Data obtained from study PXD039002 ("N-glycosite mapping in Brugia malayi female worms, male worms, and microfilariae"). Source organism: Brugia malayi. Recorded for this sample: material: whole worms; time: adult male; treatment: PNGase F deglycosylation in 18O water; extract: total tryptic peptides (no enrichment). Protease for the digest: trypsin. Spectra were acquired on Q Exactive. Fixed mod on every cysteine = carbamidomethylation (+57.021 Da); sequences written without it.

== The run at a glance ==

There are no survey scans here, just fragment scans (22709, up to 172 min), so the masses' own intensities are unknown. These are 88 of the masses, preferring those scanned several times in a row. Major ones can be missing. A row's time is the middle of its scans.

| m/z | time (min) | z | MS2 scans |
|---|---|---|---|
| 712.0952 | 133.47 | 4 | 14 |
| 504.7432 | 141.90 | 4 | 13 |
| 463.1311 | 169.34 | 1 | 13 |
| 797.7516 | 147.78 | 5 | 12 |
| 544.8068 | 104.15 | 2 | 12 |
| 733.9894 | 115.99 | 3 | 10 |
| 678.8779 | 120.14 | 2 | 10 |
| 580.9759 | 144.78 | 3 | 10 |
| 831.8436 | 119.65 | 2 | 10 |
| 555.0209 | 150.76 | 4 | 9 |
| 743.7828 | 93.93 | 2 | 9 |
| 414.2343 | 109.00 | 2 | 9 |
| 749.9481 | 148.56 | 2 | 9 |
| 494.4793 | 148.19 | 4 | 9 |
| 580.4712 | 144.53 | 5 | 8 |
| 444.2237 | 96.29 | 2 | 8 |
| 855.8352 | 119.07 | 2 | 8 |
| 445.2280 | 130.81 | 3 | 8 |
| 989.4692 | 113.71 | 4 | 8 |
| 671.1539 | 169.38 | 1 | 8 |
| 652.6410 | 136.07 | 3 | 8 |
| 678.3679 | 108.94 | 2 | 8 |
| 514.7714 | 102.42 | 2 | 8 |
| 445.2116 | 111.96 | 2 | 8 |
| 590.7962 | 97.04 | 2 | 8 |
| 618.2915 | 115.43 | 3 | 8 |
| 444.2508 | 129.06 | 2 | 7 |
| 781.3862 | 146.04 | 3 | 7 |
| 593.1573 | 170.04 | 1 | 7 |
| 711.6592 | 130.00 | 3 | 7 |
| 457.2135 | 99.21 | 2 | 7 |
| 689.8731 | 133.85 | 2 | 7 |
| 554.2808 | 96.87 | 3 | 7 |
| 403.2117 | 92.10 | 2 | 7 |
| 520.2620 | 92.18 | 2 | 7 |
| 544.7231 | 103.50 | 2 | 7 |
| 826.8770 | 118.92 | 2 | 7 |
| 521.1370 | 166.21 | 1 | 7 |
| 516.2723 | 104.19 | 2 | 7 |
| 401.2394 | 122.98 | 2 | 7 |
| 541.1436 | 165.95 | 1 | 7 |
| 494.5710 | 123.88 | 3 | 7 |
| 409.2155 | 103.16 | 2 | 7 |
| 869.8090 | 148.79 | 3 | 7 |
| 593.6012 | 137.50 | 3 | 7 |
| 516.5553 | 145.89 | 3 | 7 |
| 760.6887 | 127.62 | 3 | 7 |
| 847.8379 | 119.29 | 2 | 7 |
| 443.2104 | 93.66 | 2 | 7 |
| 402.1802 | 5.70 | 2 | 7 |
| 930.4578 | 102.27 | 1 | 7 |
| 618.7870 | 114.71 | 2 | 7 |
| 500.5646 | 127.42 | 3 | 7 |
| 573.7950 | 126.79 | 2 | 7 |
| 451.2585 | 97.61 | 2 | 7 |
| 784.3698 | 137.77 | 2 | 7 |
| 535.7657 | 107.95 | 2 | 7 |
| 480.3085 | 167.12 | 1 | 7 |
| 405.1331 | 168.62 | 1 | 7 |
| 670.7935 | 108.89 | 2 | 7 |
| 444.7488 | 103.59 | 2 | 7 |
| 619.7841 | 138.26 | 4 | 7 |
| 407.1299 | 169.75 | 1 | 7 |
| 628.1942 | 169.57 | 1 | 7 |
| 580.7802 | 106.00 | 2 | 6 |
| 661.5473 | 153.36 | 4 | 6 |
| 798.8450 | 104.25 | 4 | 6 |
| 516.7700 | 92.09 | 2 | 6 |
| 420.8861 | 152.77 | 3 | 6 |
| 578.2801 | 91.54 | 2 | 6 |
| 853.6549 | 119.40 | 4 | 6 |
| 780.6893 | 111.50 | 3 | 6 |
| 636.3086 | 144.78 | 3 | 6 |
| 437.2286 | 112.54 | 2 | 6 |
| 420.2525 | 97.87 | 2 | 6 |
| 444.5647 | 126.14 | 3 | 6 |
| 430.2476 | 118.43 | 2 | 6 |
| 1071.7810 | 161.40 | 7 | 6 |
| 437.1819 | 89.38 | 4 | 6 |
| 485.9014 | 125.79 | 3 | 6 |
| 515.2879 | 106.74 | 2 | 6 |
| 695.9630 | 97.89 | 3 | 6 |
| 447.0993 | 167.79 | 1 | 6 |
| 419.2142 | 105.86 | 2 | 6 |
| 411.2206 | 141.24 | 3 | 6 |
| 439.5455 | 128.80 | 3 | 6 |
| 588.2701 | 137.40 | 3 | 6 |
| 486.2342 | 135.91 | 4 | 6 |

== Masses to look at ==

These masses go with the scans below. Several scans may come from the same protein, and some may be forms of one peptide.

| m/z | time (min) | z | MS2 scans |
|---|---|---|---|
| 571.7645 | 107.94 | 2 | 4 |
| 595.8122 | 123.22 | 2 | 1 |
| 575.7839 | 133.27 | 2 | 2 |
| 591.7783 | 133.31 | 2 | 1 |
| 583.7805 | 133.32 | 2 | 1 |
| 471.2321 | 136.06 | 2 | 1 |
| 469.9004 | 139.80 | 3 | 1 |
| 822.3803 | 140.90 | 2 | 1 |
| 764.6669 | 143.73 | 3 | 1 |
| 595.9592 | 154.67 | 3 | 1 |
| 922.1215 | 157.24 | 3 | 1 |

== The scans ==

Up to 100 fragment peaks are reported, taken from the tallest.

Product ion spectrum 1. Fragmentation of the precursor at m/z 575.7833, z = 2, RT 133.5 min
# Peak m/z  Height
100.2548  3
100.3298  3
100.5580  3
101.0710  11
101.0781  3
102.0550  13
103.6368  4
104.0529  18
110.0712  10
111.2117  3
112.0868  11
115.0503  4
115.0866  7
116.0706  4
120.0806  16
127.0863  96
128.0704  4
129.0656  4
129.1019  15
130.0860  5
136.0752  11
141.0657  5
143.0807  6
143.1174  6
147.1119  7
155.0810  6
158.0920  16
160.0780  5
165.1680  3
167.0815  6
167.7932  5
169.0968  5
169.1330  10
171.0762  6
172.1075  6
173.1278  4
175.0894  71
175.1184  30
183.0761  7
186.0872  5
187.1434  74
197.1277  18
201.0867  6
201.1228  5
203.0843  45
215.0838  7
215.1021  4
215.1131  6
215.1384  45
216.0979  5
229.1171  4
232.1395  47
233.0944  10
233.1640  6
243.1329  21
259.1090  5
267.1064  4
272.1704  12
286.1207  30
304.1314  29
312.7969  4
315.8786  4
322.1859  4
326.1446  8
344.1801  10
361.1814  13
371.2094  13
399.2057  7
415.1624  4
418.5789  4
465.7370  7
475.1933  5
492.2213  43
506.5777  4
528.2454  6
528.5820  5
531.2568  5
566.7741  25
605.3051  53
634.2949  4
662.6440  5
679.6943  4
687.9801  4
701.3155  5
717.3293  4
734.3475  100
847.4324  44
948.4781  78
Annotation: imm(E) (102.0550), imm(M) (104.0529), imm(R-NH3) (112.0868), y1-NH3 (158.0920), a2 (175.0894), y1 (175.1184), int(TI-CO) (187.1434), int(TI-H2O) (197.1277), b2 (203.0843), int(MT-H2O) (215.0838), y2-NH3 (215.1131), int(TI) (215.1384), y2 (232.1395), int(MT) (233.0944), int(IE) (243.1329), b3-H2O (286.1207), b3 (304.1314), int(TIE) (344.1801), y3 (361.1814), b4-H2O (399.2057), y8-H2O 2+ (465.7370), y4-NH3 (475.1933), y4 (492.2213), b5-H2O (528.2454), y9-H2O 2+ (531.2568), precursor-H2O 2+ (566.7741), y5 (605.3051), y6 (734.3475), y7 (847.4324), y8 (948.4781)
Match: AMTIEIMEGR
Probability correct: 99%
Runners-up: nothing close
Protein: Succinate dehydrogenase [ubiquinone] flavoprotein subunit, mitochondrial (Bm1936, A0A0H5S8R3)

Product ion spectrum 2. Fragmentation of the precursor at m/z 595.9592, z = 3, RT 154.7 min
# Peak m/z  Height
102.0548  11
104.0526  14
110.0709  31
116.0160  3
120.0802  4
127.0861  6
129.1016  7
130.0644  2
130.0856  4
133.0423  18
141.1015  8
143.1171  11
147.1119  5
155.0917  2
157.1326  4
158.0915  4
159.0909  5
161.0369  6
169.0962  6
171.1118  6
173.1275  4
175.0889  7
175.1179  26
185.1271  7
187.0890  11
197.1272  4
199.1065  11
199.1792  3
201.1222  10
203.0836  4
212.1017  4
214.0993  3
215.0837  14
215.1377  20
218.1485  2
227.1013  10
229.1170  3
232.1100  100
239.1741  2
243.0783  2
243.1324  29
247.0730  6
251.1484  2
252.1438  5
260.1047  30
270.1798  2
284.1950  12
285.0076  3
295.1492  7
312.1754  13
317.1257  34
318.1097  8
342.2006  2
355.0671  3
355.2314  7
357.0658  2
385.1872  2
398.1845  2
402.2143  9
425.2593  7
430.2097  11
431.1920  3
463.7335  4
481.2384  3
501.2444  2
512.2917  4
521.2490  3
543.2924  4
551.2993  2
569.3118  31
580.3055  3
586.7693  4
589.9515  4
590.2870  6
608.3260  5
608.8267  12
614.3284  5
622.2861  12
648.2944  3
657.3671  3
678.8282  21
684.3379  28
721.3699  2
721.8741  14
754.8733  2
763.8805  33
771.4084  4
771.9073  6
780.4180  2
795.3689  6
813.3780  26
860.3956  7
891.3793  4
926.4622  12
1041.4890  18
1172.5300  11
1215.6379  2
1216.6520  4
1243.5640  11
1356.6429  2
Annotation: imm(E) (102.0548), imm(M) (104.0526), imm(H) (110.0709), a1 (133.0423), int(GI-CO) (143.1171), int(IA-CO) (157.1326), y1-NH3 (158.0915), int(GI) (171.1118), int(SI-CO) (173.1275), int(AM-CO) (175.0889), y1 (175.1179), int(IA) (185.1271), int(SI) (201.1222), int(AM) (203.0836), int(LE-CO) (215.1377), int(DL) (229.1170), a2 (232.1100), int(LE) (243.1324), int(MD) (247.0730), int(IH) (251.1484), b2 (260.1047), int(VGI) (270.1798), int(GII) (284.1950), y2-NH3 (295.1492), y2 (312.1754), b3 (317.1257), int(AMD) (318.1097), int(GIIA) (355.2314), y7-H2O 2+ (398.1845), a4 (402.2143), y3 (425.2593), b4 (430.2097), int(IAMD) (431.1920), y8 2+ (463.7335), y4 (512.2917), y9 2+ (521.2490), b5 (543.2924), y5-H2O (551.2993), y5 (569.3118), y10 2+ (586.7693), precursor-H2O 3+ (589.9515), precursor-H2O 3+ iso1 (590.2870), b6 (614.3284), y11 2+ (622.2861), y12 2+ (678.8282), y6 (684.3379), y14-H2O 2+ (754.8733), y14 2+ (763.8805), y7-H2O (795.3689), y7 (813.3780), b8 (860.3956), y8 (926.4622), y9 (1041.4890), y10 (1172.5300), y11 (1243.5640), y12 (1356.6429)
Match: CVGIIAMDLEDGSIHR
Probability correct: 99%
Runners-up: nothing close
Protein: Succinate dehydrogenase [ubiquinone] flavoprotein subunit, mitochondrial (Bm1936, A0A0H5S8R3)

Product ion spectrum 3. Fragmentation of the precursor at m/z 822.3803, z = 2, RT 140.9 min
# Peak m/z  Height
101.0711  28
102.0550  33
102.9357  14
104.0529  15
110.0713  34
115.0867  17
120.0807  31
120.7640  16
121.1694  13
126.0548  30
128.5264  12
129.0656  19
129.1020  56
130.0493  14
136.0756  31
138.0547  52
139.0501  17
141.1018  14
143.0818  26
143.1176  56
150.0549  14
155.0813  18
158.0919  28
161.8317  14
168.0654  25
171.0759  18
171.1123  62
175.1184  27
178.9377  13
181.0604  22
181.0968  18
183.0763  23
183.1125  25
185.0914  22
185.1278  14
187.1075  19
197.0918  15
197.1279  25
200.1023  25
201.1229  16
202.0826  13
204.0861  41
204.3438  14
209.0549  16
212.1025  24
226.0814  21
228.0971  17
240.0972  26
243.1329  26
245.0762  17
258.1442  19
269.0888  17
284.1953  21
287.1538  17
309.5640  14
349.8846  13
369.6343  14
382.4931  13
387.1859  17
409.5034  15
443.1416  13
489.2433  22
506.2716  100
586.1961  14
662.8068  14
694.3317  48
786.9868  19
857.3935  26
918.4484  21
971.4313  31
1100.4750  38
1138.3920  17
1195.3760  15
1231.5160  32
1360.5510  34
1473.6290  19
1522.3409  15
Annotation: imm(E) (102.0550), imm(M) (104.0529), imm(F) (120.0807), imm(Y) (136.0756), a2 (143.1176), y1-NH3 (158.0919), b2 (171.1123), y1 (175.1184), b3 (284.1953), y4-NH3 (489.2433), y4 (506.2716), y6 (694.3317), y7 (857.3935), y8 (971.4313), y9 (1100.4750), y10 (1231.5160), y11 (1360.5510), y12 (1473.6290)
Match: AVIEMENYGMPFSR
Probability correct: 99%
Runners-up: nothing close
Protein: Succinate dehydrogenase [ubiquinone] flavoprotein subunit, mitochondrial (Bm1936, A0A0H5S8R3)

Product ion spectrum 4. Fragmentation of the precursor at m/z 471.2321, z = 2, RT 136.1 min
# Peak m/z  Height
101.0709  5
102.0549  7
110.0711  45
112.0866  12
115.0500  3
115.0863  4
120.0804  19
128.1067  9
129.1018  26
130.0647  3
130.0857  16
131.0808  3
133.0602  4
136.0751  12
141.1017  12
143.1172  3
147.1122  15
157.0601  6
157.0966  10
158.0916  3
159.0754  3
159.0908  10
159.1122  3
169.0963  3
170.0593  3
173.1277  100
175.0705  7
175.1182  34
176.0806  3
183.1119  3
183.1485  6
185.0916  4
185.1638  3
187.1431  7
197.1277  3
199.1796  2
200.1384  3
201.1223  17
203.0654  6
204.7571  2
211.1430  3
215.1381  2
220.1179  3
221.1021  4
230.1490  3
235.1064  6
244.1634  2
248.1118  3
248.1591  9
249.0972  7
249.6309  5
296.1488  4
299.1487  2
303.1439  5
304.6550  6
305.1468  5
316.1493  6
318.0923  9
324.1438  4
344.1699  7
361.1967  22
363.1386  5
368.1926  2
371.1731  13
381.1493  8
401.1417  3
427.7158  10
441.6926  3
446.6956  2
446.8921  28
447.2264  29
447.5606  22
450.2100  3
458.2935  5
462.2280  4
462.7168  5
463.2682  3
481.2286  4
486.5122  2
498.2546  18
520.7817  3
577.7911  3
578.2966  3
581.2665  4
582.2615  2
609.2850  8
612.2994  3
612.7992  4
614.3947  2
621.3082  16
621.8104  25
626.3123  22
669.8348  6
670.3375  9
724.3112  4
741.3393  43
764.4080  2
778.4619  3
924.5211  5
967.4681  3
Annotation: imm(Q) (101.0709), imm(H) (110.0711), imm(R-NH3) (112.0866), y1-NH3 (158.0916), imm(W) (159.0908), a2 (173.1277), y1 (175.1182), b2-H2O (183.1119), b2 (201.1223), int(HW-CO) (296.1488), y4-NH3 2+ (305.1468), b3 (316.1493), int(HW) (324.1438), y2-NH3 (344.1699), y2 (361.1967), y5 2+ (371.1731), int(DQH) (381.1493), y6 2+ (427.7158), precursor-H2O 2+ (462.2280), precursor-NH3 2+ (462.7168), y3-NH3 (481.2286), y3 (498.2546), b5 (581.2665), y4-NH3 (609.2850), y4 (626.3123), y5-NH3 (724.3112), y5 (741.3393)
Match: SLDQHWR
Probability correct: 99%
Runners-up: nothing close
Protein: Succinate dehydrogenase [ubiquinone] flavoprotein subunit, mitochondrial (Bm1936, A0A0H5S8R3)

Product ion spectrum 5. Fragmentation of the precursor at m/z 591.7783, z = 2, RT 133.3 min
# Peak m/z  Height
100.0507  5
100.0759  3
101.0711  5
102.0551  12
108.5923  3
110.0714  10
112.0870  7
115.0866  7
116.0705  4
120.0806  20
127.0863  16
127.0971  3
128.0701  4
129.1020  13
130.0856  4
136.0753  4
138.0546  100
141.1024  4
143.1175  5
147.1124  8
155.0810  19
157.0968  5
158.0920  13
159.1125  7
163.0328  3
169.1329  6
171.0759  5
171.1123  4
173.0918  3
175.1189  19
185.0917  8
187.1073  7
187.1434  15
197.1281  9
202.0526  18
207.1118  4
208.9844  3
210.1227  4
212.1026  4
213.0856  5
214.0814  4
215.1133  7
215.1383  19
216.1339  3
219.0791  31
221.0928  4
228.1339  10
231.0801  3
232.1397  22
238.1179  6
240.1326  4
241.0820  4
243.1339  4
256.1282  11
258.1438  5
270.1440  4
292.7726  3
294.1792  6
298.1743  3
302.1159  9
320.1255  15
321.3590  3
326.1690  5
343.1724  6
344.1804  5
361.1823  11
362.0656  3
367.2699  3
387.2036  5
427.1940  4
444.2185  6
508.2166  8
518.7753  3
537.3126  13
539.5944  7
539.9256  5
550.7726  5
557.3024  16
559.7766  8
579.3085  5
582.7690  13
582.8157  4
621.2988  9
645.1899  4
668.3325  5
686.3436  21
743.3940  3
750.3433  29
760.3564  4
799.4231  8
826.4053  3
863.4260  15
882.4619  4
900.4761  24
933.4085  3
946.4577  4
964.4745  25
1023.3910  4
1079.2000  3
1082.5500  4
Relative to scan 1, the neutral mass is about 31.99 Da heavier. The peaks in common include scan 1's y1, y2 and y3.
Annotation: imm(E) (102.0551), imm(R-NH3) (112.0870), b2-CH4SO (155.0810), y1-NH3 (158.0920), y1 (175.1189), y2-NH3 (215.1133), b2 (219.0791), y2 (232.1397), b3-CH4SO (256.1282), b3-H2O (302.1159), b3 (320.1255), int(TIE-H2O) (326.1690), y3-H2O (343.1724), int(TIE) (344.1804), y3 (361.1823), y4-CH4SO (444.2185), y4 (508.2166), y5-CH4SO (557.3024), precursor-CH4SO 2+ (559.7766), precursor-H2O 2+ (582.7690), y5 (621.2988), y6-CH4SO (686.3436), y6 (750.3433), y7-CH4SO (799.4231), y7 (863.4260), y8-CH4SO (900.4761), b8-H2O (933.4085), y8-H2O (946.4577), y8 (964.4745)
Match: AM[Oxidation]TIEIM[Oxidation]EGR
Probability correct: 99%
Runners-up: nothing close
Protein: Succinate dehydrogenase [ubiquinone] flavoprotein subunit, mitochondrial (Bm1936, A0A0H5S8R3)

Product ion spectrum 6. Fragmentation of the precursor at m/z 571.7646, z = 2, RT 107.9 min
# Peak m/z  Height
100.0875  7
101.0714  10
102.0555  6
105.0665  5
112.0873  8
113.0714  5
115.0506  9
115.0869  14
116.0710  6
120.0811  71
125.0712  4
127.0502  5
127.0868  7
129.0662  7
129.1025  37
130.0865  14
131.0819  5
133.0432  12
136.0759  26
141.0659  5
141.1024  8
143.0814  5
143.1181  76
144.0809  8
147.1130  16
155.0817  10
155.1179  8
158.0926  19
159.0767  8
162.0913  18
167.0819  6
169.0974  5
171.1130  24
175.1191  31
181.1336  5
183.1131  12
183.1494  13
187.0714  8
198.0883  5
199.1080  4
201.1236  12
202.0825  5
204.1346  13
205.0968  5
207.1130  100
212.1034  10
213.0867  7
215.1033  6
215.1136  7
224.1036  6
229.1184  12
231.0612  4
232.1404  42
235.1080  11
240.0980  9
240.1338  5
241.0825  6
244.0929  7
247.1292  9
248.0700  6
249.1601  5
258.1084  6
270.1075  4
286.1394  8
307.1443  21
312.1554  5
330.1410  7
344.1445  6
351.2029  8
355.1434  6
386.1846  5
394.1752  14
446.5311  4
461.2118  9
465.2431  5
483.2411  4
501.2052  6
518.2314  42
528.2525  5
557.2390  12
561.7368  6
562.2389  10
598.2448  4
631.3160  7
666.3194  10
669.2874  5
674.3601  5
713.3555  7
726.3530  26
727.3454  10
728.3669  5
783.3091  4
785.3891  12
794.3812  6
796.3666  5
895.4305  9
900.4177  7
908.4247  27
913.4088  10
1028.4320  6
Annotation: imm(Q) (101.0714), imm(F) (120.0811), y1-H2O (129.1025), y1-NH3 (130.0865), y1 (147.1130), y2 (204.1346), a2 (207.1130), b2 (235.1080), int(QSN) (330.1410), y3 (351.2029), y4 (465.2431), y10 2+ (528.2525), y6 (666.3194), y7 (794.3812), y9 (908.4247)
Match: SFGGQSNNFGK
Probability correct: 98%
Runners-up: nothing close
Protein: Succinate dehydrogenase [ubiquinone] flavoprotein subunit, mitochondrial (Bm1936, A0A0H5S8R3)
Probable second peptide in the scan: LDDAGIYSCK (2+), giving b2 (229.1184), y2 (307.1443), b3 (344.1445), y3 (394.1752), y4 (557.2390), y6 (727.3454), y8 (913.4088), y9 (1028.4320)

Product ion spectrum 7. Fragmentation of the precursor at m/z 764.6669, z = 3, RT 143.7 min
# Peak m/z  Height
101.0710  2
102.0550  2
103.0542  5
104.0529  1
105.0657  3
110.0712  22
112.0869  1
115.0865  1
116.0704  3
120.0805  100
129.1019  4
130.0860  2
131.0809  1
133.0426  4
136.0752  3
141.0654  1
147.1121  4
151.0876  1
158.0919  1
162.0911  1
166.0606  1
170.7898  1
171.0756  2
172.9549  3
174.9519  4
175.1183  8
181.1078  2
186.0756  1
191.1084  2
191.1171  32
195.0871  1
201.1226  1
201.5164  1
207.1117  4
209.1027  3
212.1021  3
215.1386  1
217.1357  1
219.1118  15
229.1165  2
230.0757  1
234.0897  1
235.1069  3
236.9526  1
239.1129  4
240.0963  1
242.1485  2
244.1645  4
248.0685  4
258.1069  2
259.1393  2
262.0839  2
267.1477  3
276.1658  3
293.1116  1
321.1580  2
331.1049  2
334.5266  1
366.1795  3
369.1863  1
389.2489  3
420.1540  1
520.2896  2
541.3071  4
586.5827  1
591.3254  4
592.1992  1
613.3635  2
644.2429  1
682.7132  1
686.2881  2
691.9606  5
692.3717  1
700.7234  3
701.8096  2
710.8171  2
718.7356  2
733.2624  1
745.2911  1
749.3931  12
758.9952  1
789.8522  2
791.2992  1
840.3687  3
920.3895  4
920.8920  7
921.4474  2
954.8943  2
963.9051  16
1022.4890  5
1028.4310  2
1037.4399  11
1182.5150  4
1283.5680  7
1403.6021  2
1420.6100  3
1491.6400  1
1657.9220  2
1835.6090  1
Annotation: imm(M) (104.0529), imm(H) (110.0712), imm(R-NH3) (112.0869), imm(F) (120.0805), imm(C(cam)) (133.0426), y1-NH3 (158.0919), y1 (175.1183), int(AH-CO) (181.1078), a2 (191.1171), int(FS-CO) (207.1117), int(AH) (209.1027), int(IT) (215.1386), b2 (219.1118), int(GDG) (230.0757), int(CT-CO) (234.0897), int(FS) (235.1069), int(HT) (239.1129), int(SC) (248.0685), y2-NH3 (259.1393), int(CT) (262.0839), y2 (276.1658), b3 (366.1795), y3 (389.2489), int(CTSA) (420.1540), y4 (520.2896), y5 (591.3254), y19 3+ (691.9606), y6 (692.3717), y13-H2O 2+ (701.8096), y13 2+ (710.8171), y7 (749.3931), precursor-NH3 3+ (758.9952), y15 2+ (789.8522), y16 2+ (840.3687), y17 2+ (920.3895), y17 2+ iso1 (920.8920), y9 (921.4474), y18-H2O 2+ (954.8943), y18 2+ (963.9051), y10 (1022.4890), y19-H2O 2+ (1028.4310), y19 2+ (1037.4399), y11 (1182.5150), y12 (1283.5680), y13-NH3 (1403.6021)
Match: AFFSCTSAHTCTGDGTAMITR
Probability correct: 99%
Runners-up: nothing close
Protein: Succinate dehydrogenase [ubiquinone] flavoprotein subunit, mitochondrial (Bm1936, A0A0H5S8R3)

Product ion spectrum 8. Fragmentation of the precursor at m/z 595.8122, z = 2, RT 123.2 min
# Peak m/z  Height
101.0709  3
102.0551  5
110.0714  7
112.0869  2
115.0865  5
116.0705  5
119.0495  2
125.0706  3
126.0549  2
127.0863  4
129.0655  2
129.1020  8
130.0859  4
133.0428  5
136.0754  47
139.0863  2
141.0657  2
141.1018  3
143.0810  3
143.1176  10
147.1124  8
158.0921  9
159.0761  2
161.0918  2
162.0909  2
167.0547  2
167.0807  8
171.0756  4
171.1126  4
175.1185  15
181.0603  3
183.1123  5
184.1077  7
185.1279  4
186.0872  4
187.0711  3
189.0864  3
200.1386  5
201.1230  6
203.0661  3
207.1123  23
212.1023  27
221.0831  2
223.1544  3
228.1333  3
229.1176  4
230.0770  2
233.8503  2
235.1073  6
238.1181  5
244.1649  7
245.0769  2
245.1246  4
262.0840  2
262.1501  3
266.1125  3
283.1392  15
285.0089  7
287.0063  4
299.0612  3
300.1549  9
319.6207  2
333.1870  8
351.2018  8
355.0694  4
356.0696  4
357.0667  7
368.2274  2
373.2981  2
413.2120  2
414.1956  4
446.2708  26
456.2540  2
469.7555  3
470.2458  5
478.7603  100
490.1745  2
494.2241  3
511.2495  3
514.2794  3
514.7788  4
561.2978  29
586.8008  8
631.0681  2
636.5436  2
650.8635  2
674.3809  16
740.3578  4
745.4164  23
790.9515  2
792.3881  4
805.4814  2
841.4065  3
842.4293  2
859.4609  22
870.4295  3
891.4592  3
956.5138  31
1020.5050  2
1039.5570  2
Annotation: imm(R-NH3) (112.0869), imm(Y) (136.0754), int(AS-H2O) (141.0657), y1-NH3 (158.0921), int(AS) (159.0761), y1 (175.1185), int(PN-CO) (184.1077), int(AL) (185.1279), int(NA) (186.0872), int(LD-CO) (201.1230), a2 (207.1123), int(PN) (212.1023), int(LD) (229.1176), b2 (235.1073), y2-NH3 (245.1246), y2 (262.1501), int(APN) (283.1392), int(ALD) (300.1549), y3 (333.1870), int(NALD) (414.1956), y4 (446.2708), y9-H2O 2+ (469.7555), y9-NH3 2+ (470.2458), y9 2+ (478.7603), int(PNALD) (511.2495), y10 2+ (514.2794), y10 2+ iso1 (514.7788), y5 (561.2978), precursor-H2O 2+ (586.8008), y6 (674.3809), y7 (745.4164), b8-NH3 (841.4065), y8-NH3 (842.4293), y8 (859.4609), y9 (956.5138)
Match: YAPNALDLASR
Probability correct: 99%
Runners-up: nothing close
Protein: Succinate dehydrogenase [ubiquinone] flavoprotein subunit, mitochondrial (Bm1936, A0A0H5S8R3)

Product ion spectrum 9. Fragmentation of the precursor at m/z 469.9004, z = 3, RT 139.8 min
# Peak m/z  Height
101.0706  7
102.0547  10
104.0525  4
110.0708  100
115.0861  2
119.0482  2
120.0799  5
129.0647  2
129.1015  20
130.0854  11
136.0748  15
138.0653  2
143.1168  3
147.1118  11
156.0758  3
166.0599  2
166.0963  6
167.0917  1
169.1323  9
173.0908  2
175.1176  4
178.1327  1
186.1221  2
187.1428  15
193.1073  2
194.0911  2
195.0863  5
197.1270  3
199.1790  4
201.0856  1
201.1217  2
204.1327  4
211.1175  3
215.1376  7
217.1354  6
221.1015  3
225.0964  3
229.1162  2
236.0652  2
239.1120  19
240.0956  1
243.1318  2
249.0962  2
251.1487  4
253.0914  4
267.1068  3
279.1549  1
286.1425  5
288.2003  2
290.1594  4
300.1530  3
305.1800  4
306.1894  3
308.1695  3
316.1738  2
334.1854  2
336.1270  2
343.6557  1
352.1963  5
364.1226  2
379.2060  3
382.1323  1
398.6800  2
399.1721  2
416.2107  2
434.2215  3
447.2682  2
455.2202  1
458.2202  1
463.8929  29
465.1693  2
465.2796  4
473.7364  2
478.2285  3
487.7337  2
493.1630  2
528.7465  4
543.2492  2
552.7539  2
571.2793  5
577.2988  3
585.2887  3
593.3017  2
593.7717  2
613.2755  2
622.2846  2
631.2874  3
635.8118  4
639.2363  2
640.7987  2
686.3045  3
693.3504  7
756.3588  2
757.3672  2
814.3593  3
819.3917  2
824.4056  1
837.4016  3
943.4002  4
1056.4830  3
Annotation: imm(Q) (101.0706), imm(E) (102.0547), imm(H) (110.0708), y1-H2O (129.1015), y1-NH3 (130.0854), y1 (147.1118), y2-H2O (186.1221), int(TI-CO) (187.1428), int(TI-H2O) (197.1270), y2 (204.1327), a2 (211.1175), int(TI) (215.1376), b2-H2O (221.1015), int(DH-CO) (225.0964), b2 (239.1120), int(IE) (243.1318), int(HE-H2O) (249.0962), int(DH) (253.0914), int(HE) (267.1068), y5 2+ (286.1425), y3 (305.1800), b3-H2O (334.1854), y6 2+ (343.6557), b3 (352.1963), int(DHE-H2O) (364.1226), int(DHE) (382.1323), y7-H2O 2+ (398.6800), y7-NH3 2+ (399.1721), y4-H2O (416.2107), y4 (434.2215), b4-H2O (447.2682), precursor-H2O 3+ (463.8929), b4 (465.2796), b8 2+ (487.7337), y9 2+ (528.7465), b9-H2O 2+ (543.2492), y5 (571.2793), y10 2+ (585.2887), b10-H2O 2+ (593.7717), b11-H2O 2+ (622.2846), b11 2+ (631.2874), y11 2+ (635.8118), y6 (686.3045), y7 (814.3593), b7-H2O (819.3917), b7 (837.4016), y8 (943.4002), y9 (1056.4830)
Match: HTIIEQDHETGK
Probability correct: 99%
Runners-up: nothing close
Protein: Succinate dehydrogenase [ubiquinone] flavoprotein subunit, mitochondrial (Bm1936, A0A0H5S8R3)
Probable second peptide in the scan: LHQVDYAVEAMK (3+), giving b2 (251.1487), b3 (379.2060), y4 (478.2285), y5 (577.2988), b5 (593.3017), b6 (756.3588)

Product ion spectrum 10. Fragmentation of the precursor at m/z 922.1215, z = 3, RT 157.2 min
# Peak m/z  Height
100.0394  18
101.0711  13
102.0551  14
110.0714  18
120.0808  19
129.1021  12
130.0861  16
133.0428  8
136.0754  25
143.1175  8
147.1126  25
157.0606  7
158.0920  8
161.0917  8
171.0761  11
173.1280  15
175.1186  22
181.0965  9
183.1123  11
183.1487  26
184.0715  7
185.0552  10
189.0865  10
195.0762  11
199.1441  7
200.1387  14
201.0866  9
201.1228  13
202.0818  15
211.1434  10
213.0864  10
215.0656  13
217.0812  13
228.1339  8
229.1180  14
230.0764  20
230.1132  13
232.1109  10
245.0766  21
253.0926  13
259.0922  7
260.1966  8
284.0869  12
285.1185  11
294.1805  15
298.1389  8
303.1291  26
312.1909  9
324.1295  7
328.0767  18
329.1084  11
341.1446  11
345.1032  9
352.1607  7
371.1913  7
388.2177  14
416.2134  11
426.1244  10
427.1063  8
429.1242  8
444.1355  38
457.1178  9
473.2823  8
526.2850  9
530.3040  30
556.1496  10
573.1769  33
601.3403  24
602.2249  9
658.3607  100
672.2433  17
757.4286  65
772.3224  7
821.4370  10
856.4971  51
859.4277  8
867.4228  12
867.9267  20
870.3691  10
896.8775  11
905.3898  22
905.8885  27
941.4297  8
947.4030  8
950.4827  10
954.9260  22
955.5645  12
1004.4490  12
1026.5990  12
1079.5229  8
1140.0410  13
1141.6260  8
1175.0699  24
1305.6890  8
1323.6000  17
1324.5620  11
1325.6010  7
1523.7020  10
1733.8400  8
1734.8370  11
Annotation: imm(E) (102.0551), imm(H) (110.0714), imm(C(cam)) (133.0428), imm(Y) (136.0754), y1-NH3 (158.0920), a2 (161.0917), b2-H2O (171.0761), y1 (175.1186), b2 (189.0865), int(VGA) (228.1339), b3-H2O (285.1185), b3 (303.1291), int(DHA) (324.1295), int(VDH) (352.1607), a4 (388.2177), b4 (416.2134), y5 (473.2823), y6 (530.3040), y7 (601.3403), y8 (658.3607), y9 (757.4286), y10 (856.4971), b16-NH3 2+ (896.8775), b16 2+ (905.3898), b16 2+ iso1 (905.8885), b17 2+ (954.9260), y11 (955.5645), b18 2+ (1004.4490), y12 (1026.5990), y13 (1141.6260), y23 2+ (1175.0699)
Match: TSNIAEYCVVDHAYDAVVVGAGGAGLR
Probability correct: 90%
Runners-up: nothing close
Protein: Succinate dehydrogenase [ubiquinone] flavoprotein subunit, mitochondrial (Bm1936, A0A0H5S8R3)

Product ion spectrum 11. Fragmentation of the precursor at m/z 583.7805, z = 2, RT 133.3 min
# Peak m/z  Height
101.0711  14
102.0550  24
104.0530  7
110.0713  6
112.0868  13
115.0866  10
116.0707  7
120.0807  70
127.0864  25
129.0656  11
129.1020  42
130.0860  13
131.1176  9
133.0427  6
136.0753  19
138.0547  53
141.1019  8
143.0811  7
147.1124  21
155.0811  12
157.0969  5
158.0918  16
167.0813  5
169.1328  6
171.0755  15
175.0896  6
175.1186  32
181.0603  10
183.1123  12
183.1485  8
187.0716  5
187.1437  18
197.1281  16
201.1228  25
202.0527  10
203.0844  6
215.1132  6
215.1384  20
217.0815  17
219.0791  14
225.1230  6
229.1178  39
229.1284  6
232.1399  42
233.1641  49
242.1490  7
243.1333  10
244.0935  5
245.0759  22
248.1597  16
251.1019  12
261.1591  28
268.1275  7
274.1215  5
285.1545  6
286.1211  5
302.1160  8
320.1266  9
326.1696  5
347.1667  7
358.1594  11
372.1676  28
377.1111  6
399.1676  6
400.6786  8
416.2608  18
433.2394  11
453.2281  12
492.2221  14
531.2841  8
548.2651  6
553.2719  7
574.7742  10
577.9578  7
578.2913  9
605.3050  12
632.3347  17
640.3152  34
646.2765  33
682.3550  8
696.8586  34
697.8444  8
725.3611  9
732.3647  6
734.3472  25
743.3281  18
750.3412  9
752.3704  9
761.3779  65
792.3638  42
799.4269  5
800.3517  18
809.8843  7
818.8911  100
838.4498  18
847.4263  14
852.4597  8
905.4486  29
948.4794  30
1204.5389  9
Compared with scan 5, the neutral mass is about 16.00 Da lighter. Recurring here: that scan's b2, b3, y1 and y2. Moved by the same mass: that scan's y4 to 492.2221, y5 to 605.3050, y6 to 734.3472, y7 to 847.4263, y8 to 948.4794.
Annotation: imm(E) (102.0550), imm(M) (104.0530), imm(R-NH3) (112.0868), b2-CH4SO (155.0811), y1-NH3 (158.0918), y1 (175.1186), y2-NH3 (215.1132), b2 (219.0791), y2 (232.1399), b3-H2O (302.1160), b3 (320.1266), y4 (492.2221), y9 2+ (548.2651), precursor-H2O 2+ (574.7742), y5 (605.3050), y6 (734.3472), y7 (847.4263), y8 (948.4794)
Match: AM[Oxidation]TIEIMEGR
Probability correct: 90%
Runners-up: nothing close
Protein: Succinate dehydrogenase [ubiquinone] flavoprotein subunit, mitochondrial (Bm1936, A0A0H5S8R3)

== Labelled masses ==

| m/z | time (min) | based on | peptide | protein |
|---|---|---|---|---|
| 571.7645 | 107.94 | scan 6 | SFGGQSNNFGK | Succinate dehydrogenase [ubiquinone] flavoprotein subunit, mitochondrial (A0A0H5S8R3) |
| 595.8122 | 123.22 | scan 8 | YAPNALDLASR | Succinate dehydrogenase [ubiquinone] flavoprotein subunit, mitochondrial (A0A0H5S8R3) |
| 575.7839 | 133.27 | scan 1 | AMTIEIMEGR | Succinate dehydrogenase [ubiquinone] flavoprotein subunit, mitochondrial (A0A0H5S8R3) |
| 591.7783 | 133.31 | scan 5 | AM[Oxidation]TIEIM[Oxidation]EGR | Succinate dehydrogenase [ubiquinone] flavoprotein subunit, mitochondrial (A0A0H5S8R3) |
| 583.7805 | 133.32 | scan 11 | AM[Oxidation]TIEIMEGR | Succinate dehydrogenase [ubiquinone] flavoprotein subunit, mitochondrial (A0A0H5S8R3) |
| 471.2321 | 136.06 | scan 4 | SLDQHWR | Succinate dehydrogenase [ubiquinone] flavoprotein subunit, mitochondrial (A0A0H5S8R3) |
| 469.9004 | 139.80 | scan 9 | HTIIEQDHETGK | Succinate dehydrogenase [ubiquinone] flavoprotein subunit, mitochondrial (A0A0H5S8R3) |
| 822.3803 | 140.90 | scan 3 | AVIEMENYGMPFSR | Succinate dehydrogenase [ubiquinone] flavoprotein subunit, mitochondrial (A0A0H5S8R3) |
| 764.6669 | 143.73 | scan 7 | AFFSCTSAHTCTGDGTAMITR | Succinate dehydrogenase [ubiquinone] flavoprotein subunit, mitochondrial (A0A0H5S8R3) |
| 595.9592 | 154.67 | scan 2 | CVGIIAMDLEDGSIHR | Succinate dehydrogenase [ubiquinone] flavoprotein subunit, mitochondrial (A0A0H5S8R3) |
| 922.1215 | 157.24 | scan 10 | TSNIAEYCVVDHAYDAVVVGAGGAGLR | Succinate dehydrogenase [ubiquinone] flavoprotein subunit, mitochondrial (A0A0H5S8R3) |

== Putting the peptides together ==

- Scans 1, 2, 3, 4, 5, 6, 7, 8, 9, 10 and 11: 9 peptides of Succinate dehydrogenase [ubiquinone] flavoprotein subunit, mitochondrial (Bm1936, A0A0H5S8R3). These scans cover residues 50-76, 150-163, 173-183, 232-247, 263-283, 331-341, 347-356, 620-626 and 628-639 of its 667 residues.